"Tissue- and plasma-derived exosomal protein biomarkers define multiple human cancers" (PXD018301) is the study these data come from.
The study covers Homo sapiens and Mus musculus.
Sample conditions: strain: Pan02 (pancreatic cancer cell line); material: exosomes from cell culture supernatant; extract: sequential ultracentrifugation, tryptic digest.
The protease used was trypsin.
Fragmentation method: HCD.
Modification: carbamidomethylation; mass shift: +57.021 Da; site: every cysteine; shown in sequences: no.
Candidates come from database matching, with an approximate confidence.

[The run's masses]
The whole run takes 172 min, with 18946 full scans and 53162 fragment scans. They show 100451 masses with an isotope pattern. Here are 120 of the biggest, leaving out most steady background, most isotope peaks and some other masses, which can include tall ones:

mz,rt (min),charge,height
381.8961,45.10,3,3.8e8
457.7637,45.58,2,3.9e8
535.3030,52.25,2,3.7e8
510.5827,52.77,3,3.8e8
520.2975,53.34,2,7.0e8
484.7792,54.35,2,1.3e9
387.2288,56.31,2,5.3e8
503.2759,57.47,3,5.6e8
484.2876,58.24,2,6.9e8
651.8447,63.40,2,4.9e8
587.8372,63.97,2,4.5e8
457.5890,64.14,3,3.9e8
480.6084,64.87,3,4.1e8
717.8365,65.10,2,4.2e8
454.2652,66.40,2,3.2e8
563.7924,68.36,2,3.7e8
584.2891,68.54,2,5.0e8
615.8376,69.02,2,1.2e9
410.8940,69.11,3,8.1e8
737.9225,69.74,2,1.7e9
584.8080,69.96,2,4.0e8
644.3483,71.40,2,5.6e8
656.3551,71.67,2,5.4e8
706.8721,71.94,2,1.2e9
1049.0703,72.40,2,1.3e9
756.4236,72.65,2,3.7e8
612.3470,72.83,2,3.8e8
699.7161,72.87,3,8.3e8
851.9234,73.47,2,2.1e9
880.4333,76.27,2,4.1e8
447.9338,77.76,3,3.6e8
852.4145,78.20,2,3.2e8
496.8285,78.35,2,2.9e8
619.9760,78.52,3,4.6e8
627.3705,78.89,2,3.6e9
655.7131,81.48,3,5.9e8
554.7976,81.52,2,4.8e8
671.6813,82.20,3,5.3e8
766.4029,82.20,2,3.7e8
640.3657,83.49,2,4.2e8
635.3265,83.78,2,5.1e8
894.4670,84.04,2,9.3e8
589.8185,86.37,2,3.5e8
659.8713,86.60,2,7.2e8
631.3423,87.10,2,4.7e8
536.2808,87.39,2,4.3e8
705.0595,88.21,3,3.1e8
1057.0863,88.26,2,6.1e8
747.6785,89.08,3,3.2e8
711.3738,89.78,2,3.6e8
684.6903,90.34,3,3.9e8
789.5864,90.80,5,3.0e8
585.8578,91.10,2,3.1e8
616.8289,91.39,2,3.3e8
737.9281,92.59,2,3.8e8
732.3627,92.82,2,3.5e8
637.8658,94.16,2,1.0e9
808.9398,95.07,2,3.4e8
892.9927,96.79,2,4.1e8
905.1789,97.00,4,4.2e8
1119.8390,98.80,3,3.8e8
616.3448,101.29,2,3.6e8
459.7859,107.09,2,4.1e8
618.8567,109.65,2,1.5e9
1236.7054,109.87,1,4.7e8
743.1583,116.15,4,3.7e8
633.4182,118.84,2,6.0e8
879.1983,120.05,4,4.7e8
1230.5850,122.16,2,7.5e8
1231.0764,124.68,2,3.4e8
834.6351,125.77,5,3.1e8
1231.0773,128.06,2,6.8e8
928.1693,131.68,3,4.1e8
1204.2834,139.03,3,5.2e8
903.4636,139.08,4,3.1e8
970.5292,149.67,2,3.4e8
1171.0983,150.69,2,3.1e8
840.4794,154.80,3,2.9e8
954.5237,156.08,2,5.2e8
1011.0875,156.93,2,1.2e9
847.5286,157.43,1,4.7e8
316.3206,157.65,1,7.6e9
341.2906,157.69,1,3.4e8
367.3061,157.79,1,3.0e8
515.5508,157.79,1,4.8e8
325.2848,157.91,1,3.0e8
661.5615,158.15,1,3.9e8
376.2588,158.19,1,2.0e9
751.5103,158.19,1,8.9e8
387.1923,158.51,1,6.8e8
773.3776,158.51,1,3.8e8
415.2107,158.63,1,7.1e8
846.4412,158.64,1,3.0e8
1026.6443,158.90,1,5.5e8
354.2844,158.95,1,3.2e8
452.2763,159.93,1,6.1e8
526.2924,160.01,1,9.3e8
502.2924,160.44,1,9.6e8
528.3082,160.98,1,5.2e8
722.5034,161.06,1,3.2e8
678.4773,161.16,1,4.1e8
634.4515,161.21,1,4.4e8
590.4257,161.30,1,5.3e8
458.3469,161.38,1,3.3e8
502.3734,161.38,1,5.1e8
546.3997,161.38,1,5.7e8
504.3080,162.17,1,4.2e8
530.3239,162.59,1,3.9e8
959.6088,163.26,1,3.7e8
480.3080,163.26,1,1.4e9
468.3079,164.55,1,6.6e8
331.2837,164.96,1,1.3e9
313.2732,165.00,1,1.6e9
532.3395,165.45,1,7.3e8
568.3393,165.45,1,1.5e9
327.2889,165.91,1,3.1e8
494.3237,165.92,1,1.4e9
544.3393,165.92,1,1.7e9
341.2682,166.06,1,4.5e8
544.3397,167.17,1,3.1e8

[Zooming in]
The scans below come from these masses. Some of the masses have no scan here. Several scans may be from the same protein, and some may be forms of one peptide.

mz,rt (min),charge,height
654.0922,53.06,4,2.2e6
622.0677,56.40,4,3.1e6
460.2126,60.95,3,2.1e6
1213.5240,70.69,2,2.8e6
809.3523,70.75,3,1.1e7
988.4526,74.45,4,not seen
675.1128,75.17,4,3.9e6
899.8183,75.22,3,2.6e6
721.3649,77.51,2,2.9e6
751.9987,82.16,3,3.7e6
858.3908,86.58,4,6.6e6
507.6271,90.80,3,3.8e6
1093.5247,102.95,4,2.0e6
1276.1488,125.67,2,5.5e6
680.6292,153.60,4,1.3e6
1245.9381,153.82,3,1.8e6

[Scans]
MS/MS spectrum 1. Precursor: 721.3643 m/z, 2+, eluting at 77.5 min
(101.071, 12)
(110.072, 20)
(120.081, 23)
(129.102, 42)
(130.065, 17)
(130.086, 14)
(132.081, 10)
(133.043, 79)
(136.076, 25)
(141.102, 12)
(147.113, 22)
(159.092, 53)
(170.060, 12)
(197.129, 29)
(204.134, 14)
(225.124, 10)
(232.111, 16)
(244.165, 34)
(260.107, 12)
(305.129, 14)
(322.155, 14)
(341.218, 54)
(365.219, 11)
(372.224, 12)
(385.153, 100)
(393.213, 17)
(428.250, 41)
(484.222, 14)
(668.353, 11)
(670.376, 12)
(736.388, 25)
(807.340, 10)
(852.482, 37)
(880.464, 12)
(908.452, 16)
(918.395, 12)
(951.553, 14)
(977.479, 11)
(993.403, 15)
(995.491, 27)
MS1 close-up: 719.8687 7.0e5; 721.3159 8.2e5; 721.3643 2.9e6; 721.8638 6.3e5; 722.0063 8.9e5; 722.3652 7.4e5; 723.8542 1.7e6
Peptide call: unassigned

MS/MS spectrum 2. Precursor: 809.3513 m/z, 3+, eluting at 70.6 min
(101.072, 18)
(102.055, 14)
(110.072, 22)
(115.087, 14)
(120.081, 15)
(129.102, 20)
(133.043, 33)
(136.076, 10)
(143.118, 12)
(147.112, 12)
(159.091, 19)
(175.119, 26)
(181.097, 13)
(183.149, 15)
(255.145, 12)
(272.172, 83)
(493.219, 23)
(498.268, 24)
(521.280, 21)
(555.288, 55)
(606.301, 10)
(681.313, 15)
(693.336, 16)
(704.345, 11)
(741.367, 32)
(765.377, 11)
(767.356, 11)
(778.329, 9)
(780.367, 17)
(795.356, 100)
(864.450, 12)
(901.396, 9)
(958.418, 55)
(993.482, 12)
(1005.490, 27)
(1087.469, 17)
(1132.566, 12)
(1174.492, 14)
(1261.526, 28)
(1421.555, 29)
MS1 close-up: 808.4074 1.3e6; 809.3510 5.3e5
Peptide call: AVNHVCNPLCSSEGCWGPEPR, probability 0.99
Identified fragments:
mz,ion
795.356,b(7)
272.172,y(2)
555.288,y(5)
958.418,y(8)
133.043,imm C(cam)
741.367,y(6)
1421.555,y(12)
1261.526,y(11)
1005.490,b(9)
175.119,y(1)
498.268,y(4)
110.072,imm H
521.280,b(5)
159.091,imm W
1087.469,y(9)
681.313,b(6)
1174.492,y(10)
102.055,imm E
143.118,a(2)
255.145,y(2)-NH3
767.356,a(7)
778.329,b(7)-NH3
901.396,y(7)

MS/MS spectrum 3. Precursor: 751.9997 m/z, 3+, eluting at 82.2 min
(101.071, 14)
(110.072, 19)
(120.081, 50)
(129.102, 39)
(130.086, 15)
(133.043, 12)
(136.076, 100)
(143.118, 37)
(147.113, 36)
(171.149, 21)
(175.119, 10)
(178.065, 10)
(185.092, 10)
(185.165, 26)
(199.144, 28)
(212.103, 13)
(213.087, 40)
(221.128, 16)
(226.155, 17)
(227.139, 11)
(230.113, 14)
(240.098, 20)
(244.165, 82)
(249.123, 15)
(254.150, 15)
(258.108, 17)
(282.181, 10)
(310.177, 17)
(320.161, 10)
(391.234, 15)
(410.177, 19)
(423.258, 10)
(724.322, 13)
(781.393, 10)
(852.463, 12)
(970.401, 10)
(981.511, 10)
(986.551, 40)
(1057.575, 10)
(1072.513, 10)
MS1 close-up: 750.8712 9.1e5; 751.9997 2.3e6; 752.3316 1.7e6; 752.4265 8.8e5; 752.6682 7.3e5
Peptide call: GSHQMSLDNPDYQQDFFPK, probability 0.90
Identified fragments:
mz,ion
136.076,imm Y
244.165,y(2)
120.081,imm F
213.087,int. PD
129.102,y(1)-H2O
147.113,y(1)
110.072,imm H
410.177,b(4)
226.155,y(2)-H2O
130.086,y(1)-NH3
391.234,y(3)
101.071,imm Q
724.322,b(7)-NH3
212.103,int. NP
227.139,y(2)-NH3
970.401,b(9)
1072.513,y(8)
781.393,y(6)
185.092,int. PD-CO

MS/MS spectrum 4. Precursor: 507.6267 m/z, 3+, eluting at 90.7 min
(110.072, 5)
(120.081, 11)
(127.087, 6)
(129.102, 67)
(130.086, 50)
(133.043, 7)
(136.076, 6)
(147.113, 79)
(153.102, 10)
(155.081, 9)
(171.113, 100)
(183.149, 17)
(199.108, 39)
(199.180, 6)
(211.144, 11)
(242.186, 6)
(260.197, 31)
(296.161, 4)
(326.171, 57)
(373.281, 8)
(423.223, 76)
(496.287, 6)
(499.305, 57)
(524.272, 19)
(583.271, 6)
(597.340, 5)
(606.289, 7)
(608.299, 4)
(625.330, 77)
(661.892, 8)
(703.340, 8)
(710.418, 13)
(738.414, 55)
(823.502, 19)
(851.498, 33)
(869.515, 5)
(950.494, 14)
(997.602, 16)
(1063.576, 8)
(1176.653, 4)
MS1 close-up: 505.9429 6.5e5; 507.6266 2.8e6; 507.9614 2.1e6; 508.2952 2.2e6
Peptide call: TPPLDPRELEILK, probability 0.99
Identified fragments:
mz,ion
171.113,a(2)
147.113,y(1)
625.330,int. PRELE
423.223,int. PPLD
129.102,y(1)-H2O
326.171,int. PLD
499.305,y(8) 2+
738.414,int. PRELEI
130.086,y(1)-NH3
199.108,b(2)
260.197,y(2)
524.272,b(5)
183.149,int. PL-CO
997.602,y(8)
710.418,y(12) 2+
211.144,int. PL
661.892,y(11) 2+
373.281,y(3)
242.186,y(2)-H2O
496.287,int. PREL
296.161,b(3)

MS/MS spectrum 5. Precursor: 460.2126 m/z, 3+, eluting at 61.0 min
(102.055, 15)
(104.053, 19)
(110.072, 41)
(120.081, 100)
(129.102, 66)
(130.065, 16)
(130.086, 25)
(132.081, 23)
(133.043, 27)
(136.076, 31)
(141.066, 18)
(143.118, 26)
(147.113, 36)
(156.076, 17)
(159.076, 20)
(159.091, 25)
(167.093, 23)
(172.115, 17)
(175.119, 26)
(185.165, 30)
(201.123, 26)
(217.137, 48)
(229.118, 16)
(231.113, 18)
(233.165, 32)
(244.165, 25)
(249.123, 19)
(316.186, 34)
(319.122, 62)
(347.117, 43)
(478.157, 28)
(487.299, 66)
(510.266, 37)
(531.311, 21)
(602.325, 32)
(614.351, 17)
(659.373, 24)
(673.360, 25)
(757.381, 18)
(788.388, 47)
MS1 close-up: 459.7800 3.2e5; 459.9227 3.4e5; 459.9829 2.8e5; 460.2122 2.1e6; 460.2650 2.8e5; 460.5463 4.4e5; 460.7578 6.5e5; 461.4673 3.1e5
Peptide call: CWMIDADSRPK, probability 0.99
Identified fragments:
mz,ion
129.102,y(1)-H2O
487.299,y(4)
319.122,a(2)
788.388,y(7)
347.117,b(2)
147.113,y(1)
602.325,y(5)
478.157,b(3)
133.043,a(1)
244.165,y(2)
159.091,imm W
130.086,y(1)-NH3
673.360,y(6)
104.053,imm M

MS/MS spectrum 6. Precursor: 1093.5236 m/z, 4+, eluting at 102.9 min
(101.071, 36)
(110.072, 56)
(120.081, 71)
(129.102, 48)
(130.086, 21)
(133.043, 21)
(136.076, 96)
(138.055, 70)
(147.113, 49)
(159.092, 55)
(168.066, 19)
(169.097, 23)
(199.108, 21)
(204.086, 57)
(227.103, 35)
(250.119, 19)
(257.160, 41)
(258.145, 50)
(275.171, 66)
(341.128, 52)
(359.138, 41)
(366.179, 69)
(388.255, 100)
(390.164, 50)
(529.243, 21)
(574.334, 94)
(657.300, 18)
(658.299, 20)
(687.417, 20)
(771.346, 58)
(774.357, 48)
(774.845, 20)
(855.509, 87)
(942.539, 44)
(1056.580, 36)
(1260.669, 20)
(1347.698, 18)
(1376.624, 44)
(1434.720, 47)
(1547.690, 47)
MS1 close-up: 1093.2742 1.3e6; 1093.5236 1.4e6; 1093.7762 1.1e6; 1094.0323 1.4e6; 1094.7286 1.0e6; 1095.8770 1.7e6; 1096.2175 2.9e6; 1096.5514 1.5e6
Peptide call: DLHYQNPHSNAVGNPEYLNTAQPTCLSSGFNSPALWIQK as its M+2 isotope, probability 0.75 or DLHYQNPHSNAVGNPEYLN(+0.98)TAQPTCLSSGFNSPALWIQK as its M+1 isotope, probability 0.05
Deamidation and a 13C precursor both add about 1 Da.
Identified fragments (best match):
mz,ion
388.255,y(3)
136.076,imm Y
574.334,y(4)
855.509,y(7)
120.081,imm F
366.179,b(3)
275.171,y(2)
771.346,b(6)
110.072,imm H
159.092,imm W
341.128,int. PTC-H2O
390.164,int. PEY
258.145,y(2)-NH3
147.113,y(1)
129.102,y(1)-H2O
774.357,b(14) 2+
1547.690,b(14)
1434.720,y(13)
942.539,y(8)
1376.624,b(12)
359.138,int. PTC
257.160,y(2)-H2O
101.071,imm Q
1056.580,y(9)
227.103,int. PE
169.097,int. PA
133.043,imm C(cam)
529.243,b(4)
199.108,int. PT
130.086,y(1)-NH3
687.417,y(5)
1260.669,y(11)
658.299,b(5) M+1
657.300,b(5)
1347.698,y(12)

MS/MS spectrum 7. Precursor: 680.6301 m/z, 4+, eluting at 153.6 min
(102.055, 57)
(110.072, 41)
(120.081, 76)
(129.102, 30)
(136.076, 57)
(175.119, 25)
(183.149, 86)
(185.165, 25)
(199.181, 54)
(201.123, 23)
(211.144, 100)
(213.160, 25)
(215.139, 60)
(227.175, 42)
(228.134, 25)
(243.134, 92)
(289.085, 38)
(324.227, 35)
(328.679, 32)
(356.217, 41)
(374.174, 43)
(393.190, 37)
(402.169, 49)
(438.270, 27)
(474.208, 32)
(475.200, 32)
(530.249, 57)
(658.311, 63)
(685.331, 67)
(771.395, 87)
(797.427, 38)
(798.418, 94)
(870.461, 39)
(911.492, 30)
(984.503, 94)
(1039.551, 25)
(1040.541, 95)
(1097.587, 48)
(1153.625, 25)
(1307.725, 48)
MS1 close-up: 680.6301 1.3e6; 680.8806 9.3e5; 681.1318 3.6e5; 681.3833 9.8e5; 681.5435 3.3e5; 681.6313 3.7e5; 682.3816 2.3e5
Peptide call: QPEHPLILELLEPLLNVIQHSMR, probability 0.90
Identified fragments:
mz,ion
211.144,int. PL
1040.541,b(9)-NH3
984.503,y(8)
798.418,b(7)-NH3
243.134,int. LE
771.395,y(6)
183.149,int. PL-CO
685.331,b(6)-NH3
658.311,y(5)
215.139,int. LE-CO
102.055,imm E
530.249,y(4)
199.181,int. LI-CO
1097.587,y(9)
1307.725,y(11)
227.175,int. LI
110.072,imm H
356.217,int. ILE
870.461,y(7)
797.427,b(7)-H2O
393.190,y(3)
324.227,int. PLI
474.208,b(4)-H2O
911.492,b(8)-NH3
438.270,int. PLLN
185.165,int. VI-CO
213.160,int. VI
175.119,y(1)
228.134,int. LN
1153.625,b(10)-NH3
1039.551,b(9)-H2O

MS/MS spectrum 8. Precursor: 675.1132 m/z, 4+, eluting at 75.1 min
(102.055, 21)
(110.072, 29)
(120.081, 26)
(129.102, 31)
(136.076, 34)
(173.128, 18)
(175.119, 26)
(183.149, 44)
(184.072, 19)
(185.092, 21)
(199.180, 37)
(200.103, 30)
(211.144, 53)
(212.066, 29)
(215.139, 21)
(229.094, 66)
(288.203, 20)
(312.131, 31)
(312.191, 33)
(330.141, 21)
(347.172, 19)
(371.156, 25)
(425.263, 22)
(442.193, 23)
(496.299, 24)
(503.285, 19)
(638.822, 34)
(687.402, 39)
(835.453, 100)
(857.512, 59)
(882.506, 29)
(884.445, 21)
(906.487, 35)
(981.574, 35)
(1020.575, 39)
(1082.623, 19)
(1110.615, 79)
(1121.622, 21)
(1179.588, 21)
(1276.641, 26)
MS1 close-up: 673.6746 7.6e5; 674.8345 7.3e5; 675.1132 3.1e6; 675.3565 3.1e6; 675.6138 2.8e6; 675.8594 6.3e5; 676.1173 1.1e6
Peptide call: LLQERELVEPLTPSGEAPNQAHLR, probability 0.90
Identified fragments:
mz,ion
835.453,y(7)
1110.615,b(9)
199.180,a(2)
981.574,b(8)
906.487,y(8)
638.822,y(12) 2+
312.191,int. PLT
110.072,imm H
882.506,b(7)
1276.641,y(12)
175.119,y(1)
371.156,int. PSGE
496.299,y(4)
442.193,int. PSGEA
425.263,y(3)
102.055,imm E
1179.588,y(11)
288.203,y(2)
1082.623,a(9)

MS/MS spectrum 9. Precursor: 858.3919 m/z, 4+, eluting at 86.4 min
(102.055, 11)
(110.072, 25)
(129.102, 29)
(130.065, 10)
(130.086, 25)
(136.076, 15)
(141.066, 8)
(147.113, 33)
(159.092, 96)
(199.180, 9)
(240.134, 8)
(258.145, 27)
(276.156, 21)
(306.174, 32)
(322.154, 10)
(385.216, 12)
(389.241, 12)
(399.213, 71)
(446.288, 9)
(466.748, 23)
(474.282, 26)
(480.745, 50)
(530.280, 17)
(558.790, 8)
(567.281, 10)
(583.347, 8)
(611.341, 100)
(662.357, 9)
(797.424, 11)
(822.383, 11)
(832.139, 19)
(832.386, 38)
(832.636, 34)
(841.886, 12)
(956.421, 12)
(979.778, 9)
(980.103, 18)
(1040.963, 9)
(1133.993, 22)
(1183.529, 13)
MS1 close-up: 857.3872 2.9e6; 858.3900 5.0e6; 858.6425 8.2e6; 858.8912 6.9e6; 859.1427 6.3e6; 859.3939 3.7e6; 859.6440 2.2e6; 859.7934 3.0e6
Peptide call: unknown

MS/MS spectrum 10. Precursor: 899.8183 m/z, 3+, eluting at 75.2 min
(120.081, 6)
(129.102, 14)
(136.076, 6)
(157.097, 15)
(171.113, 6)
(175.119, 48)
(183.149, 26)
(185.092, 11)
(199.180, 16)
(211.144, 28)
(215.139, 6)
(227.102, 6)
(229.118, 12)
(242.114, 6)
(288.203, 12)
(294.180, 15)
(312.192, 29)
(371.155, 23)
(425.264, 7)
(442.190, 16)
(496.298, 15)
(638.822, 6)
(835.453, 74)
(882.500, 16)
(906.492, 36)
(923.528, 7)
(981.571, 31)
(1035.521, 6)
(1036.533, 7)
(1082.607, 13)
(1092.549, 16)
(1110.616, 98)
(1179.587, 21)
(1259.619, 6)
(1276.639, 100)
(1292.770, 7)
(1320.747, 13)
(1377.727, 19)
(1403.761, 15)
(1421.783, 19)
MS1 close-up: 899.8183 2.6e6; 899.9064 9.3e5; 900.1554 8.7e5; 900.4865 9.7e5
The same neutral mass as scan 8, at another charge and at about the same time. Recurring here: scan 8's y(2), y(3), y(4), y(7), y(8), y(11), y(12) and y(12) 2+.
Peptide call: LLQERELVEPLTPSGEAPNQAHLR, probability 0.99
Identified fragments:
mz,ion
1276.639,y(12)
1110.616,b(9)
835.453,y(7)
175.119,y(1)
906.492,y(8)
981.571,b(8)
312.192,int. PLT
211.144,int. PL
183.149,int. PL-CO
371.155,int. PSGE
1179.587,y(11)
1421.783,b(12)
1092.549,y(10)
442.190,int. PSGEA
882.500,b(7)
199.180,a(2)
496.298,y(4)
294.180,int. PLT-H2O
157.097,int. PS-CO
1320.747,b(11)
229.118,int. VE
288.203,y(2)
185.092,int. PS
425.264,y(3)
1036.533,y(9) M+1
227.102,int. EP
638.822,y(12) 2+
215.139,int. LT
1259.619,y(12)-NH3
1035.521,y(9)
242.114,int. PSG

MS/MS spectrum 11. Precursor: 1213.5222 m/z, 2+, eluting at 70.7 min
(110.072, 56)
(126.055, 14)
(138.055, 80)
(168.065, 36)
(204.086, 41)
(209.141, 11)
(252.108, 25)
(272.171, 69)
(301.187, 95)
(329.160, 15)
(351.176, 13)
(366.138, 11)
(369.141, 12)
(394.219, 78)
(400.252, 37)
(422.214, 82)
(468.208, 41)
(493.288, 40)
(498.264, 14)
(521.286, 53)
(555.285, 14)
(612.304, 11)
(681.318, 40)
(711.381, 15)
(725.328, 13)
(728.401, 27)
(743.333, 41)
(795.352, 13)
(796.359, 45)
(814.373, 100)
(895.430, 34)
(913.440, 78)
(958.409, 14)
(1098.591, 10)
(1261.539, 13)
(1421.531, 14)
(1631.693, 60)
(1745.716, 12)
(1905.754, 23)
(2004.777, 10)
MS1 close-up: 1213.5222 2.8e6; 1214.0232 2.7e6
Same neutral mass as scan 2, in a different charge state and at about the same time. Shared peaks include scan 2's b(6), b(7), y(2), y(4), y(5), y(8), y(11) and y(12).
Peptide call: AVNHVCNPLCSSEGCWGPEPR, probability 0.99
Identified fragments:
mz,ion
422.214,b(4)
394.219,a(4)
272.171,y(2)
1631.693,y(14)
110.072,imm H
521.286,b(5)
493.288,a(5)
681.318,b(6)
1905.754,y(16)
498.264,y(4)
958.409,y(8)
1421.531,y(12)
555.285,y(5)
795.352,b(7)
351.176,int. VNH
1261.539,y(11)
1745.716,y(15)

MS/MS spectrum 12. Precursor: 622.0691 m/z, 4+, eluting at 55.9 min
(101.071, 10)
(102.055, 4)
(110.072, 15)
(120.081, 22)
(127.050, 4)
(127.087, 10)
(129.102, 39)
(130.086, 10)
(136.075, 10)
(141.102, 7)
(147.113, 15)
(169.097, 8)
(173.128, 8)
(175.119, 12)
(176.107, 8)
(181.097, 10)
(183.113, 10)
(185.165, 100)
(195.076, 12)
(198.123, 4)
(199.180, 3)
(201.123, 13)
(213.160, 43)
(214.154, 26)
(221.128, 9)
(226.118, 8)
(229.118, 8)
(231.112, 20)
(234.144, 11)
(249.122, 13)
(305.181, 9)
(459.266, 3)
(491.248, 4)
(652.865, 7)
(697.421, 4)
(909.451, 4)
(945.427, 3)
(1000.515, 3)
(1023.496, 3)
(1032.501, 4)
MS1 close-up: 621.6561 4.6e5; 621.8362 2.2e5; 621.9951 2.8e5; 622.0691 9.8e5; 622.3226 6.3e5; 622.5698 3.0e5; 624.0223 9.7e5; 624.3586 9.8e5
Peptide call: LVINGGNGTVEDRKPSELN(+0.98)GEASK, probability 0.80
Identified fragments:
mz,ion
185.165,a(2)
213.160,b(2)
129.102,y(1)-H2O
147.113,y(1)
234.144,y(2)
130.086,y(1)-NH3
305.181,y(3)
491.248,y(5)
102.055,imm E
909.451,y(17) 2+
1032.501,y(10)
1023.496,y(20) 2+

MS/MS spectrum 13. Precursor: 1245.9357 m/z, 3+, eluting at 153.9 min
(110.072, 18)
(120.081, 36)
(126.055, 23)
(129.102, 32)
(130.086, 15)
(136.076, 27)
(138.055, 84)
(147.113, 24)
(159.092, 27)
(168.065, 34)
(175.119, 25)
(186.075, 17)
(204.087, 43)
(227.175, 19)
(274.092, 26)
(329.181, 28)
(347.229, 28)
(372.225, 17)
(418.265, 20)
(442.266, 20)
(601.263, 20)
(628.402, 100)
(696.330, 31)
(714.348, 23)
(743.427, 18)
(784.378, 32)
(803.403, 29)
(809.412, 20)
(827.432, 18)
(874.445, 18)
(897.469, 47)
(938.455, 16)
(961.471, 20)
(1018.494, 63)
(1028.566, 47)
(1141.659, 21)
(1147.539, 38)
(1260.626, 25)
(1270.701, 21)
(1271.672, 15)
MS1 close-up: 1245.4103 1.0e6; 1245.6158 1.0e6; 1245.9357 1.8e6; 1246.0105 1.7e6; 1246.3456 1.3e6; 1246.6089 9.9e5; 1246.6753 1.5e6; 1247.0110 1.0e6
Peptide call: HSEAATVLEQYAQ(+0.98)DYEEAVLLLLEGSAWEEALR as its M+1 isotope, probability 0.40 or HSEAATVLEQ(+0.98)YAQDYEEAVLLLLEGSAWEEALR as its M+1 isotope, probability 0.25 or HSEAATVLEQYAQDYEEAVLLLLEGSAWEEALR as its M+2 isotope, probability 0.20
Deamidation and a 13C precursor both add about 1 Da.
Identified fragments (best match):
mz,ion
1018.494,y(9)
204.087,b(4)-H2O 2+
1147.539,y(10)
696.330,b(7)
803.403,y(6)
159.092,imm W
136.076,imm Y
175.119,y(1)
1260.626,y(11)
961.471,y(8)
809.412,b(8)
874.445,y(7)
110.072,imm H
938.455,b(9)

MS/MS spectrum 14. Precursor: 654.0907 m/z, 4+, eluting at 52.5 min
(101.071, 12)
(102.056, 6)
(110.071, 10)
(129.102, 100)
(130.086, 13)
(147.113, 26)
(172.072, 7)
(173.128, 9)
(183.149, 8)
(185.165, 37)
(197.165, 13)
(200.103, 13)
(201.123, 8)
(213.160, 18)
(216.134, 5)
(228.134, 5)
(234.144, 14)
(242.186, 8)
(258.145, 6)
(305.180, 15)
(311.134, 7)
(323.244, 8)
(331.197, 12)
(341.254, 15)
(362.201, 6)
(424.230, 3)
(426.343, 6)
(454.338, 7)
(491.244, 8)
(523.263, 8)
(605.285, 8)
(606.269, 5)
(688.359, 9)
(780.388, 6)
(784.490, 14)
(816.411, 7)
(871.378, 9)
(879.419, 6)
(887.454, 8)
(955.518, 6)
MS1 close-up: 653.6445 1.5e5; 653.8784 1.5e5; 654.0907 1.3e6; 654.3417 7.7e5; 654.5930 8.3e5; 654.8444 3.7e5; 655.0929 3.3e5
Peptide call: KLVINGGN(+0.98)GTVEDRKPSELNGEASK, probability 0.40 or KLVIN(+0.98)GGNGTVEDRKPSELNGEASK, probability 0.40
The doubt is over which residue is modified.
Identified fragments (best match):
mz,ion
129.102,y(1)-H2O
147.113,y(1)
341.254,b(3)
305.180,y(3)
234.144,y(2)
130.086,y(1)-NH3
242.186,b(2)
605.285,y(6)
323.244,b(3)-H2O
491.244,y(5)
454.338,b(4)
102.056,imm E
780.388,y(14) 2+
258.145,int. GTV
426.343,a(4)
955.518,b(10)
216.134,y(2)-H2O

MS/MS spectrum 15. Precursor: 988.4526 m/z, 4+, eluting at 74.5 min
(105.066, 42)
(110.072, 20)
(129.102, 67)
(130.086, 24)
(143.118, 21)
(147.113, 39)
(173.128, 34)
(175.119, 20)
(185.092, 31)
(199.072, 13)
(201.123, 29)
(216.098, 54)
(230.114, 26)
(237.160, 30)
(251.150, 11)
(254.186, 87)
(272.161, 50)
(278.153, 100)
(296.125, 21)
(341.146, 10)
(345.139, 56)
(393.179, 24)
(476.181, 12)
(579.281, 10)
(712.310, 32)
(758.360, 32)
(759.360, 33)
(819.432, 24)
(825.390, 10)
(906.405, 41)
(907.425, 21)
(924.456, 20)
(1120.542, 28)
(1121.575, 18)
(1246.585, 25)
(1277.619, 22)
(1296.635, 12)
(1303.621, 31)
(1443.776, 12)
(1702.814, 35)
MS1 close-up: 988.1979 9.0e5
Peptide call: SQEMVHLVNKEPSETPDQCMTADETRNLQSVDMK as its M+3 isotope, probability 0.60 or SQEMVHLVNKEPSETPDQCMTADETRN(+0.98)LQSVDMK as its M+2 isotope, probability 0.10 or SQEMVHLVN(+0.98)KEPSETPDQCMTADETRNLQSVDMK as its M+2 isotope, probability 0.10
Deamidation and a 13C precursor both add about 1 Da.
Identified fragments (best match):
mz,ion
278.153,y(2)
129.102,y(1)-H2O
345.139,b(3)
216.098,b(2)
147.113,y(1)
712.310,b(6)
1303.621,y(11)-NH3
130.086,y(1)-NH3
393.179,y(3)
1277.619,b(11)-H2O
907.425,b(8)-NH3
924.456,b(8)
110.072,imm H
199.072,b(2)-NH3
476.181,b(4)
825.390,b(7)
579.281,y(5)
341.146,int. PDQ

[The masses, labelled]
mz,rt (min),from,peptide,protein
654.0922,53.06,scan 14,KLVINGGN(+0.98)GTVEDRKPSELNGEASK (site uncertain),Cd44
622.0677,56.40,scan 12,LVINGGNGTVEDRKPSELN(+0.98)GEASK (uncertain),"Cd44, if the peptide is right"
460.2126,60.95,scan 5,CWMIDADSRPK,Egfr (or a close relative)
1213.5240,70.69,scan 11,AVNHVCNPLCSSEGCWGPEPR,Egfr
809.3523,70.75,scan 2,AVNHVCNPLCSSEGCWGPEPR,Egfr
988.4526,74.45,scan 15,SQEMVHLVNKEPSETPDQCMTADETRNLQSVDMK as its M+3 isotope (uncertain),Cd44
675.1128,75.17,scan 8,LLQERELVEPLTPSGEAPNQAHLR,Egfr
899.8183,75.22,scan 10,LLQERELVEPLTPSGEAPNQAHLR,Egfr
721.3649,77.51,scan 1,unlabelled,-
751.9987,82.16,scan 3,GSHQMSLDNPDYQQDFFPK,Egfr
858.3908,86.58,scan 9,unlabelled,-
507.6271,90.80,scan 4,TPPLDPRELEILK,Egfr
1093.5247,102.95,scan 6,DLHYQNPHSNAVGNPEYLNTAQPTCLSSGFNSPALWIQK as its M+2 isotope (uncertain),Egfr
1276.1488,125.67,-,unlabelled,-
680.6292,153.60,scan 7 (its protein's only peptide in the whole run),QPEHPLILELLEPLLNVIQHSMR,Mybbp1a (rests on one peptide)
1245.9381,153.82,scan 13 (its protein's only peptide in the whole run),HSEAATVLEQYAQ(+0.98)DYEEAVLLLLEGSAWEEALR as its M+1 isotope (uncertain),Elp1 (rests on one peptide)

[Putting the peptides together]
- Scans 2, 3, 4, 5, 6, 8, 10 and 11: 6 peptides of Epidermal growth factor receptor (Egfr, Q01279). These scans cover residues 384-396, 501-521, 684-707, 952-962 and 1122-1179 of its 1210 residues. 1 of the peptides could also come from a close relative.
- Scans 14 and 15: 2 peptides of CD44 antigen (Cd44, P15379). These scans cover residues 717-775 of its 778 residues. Scan 12 may belong here too.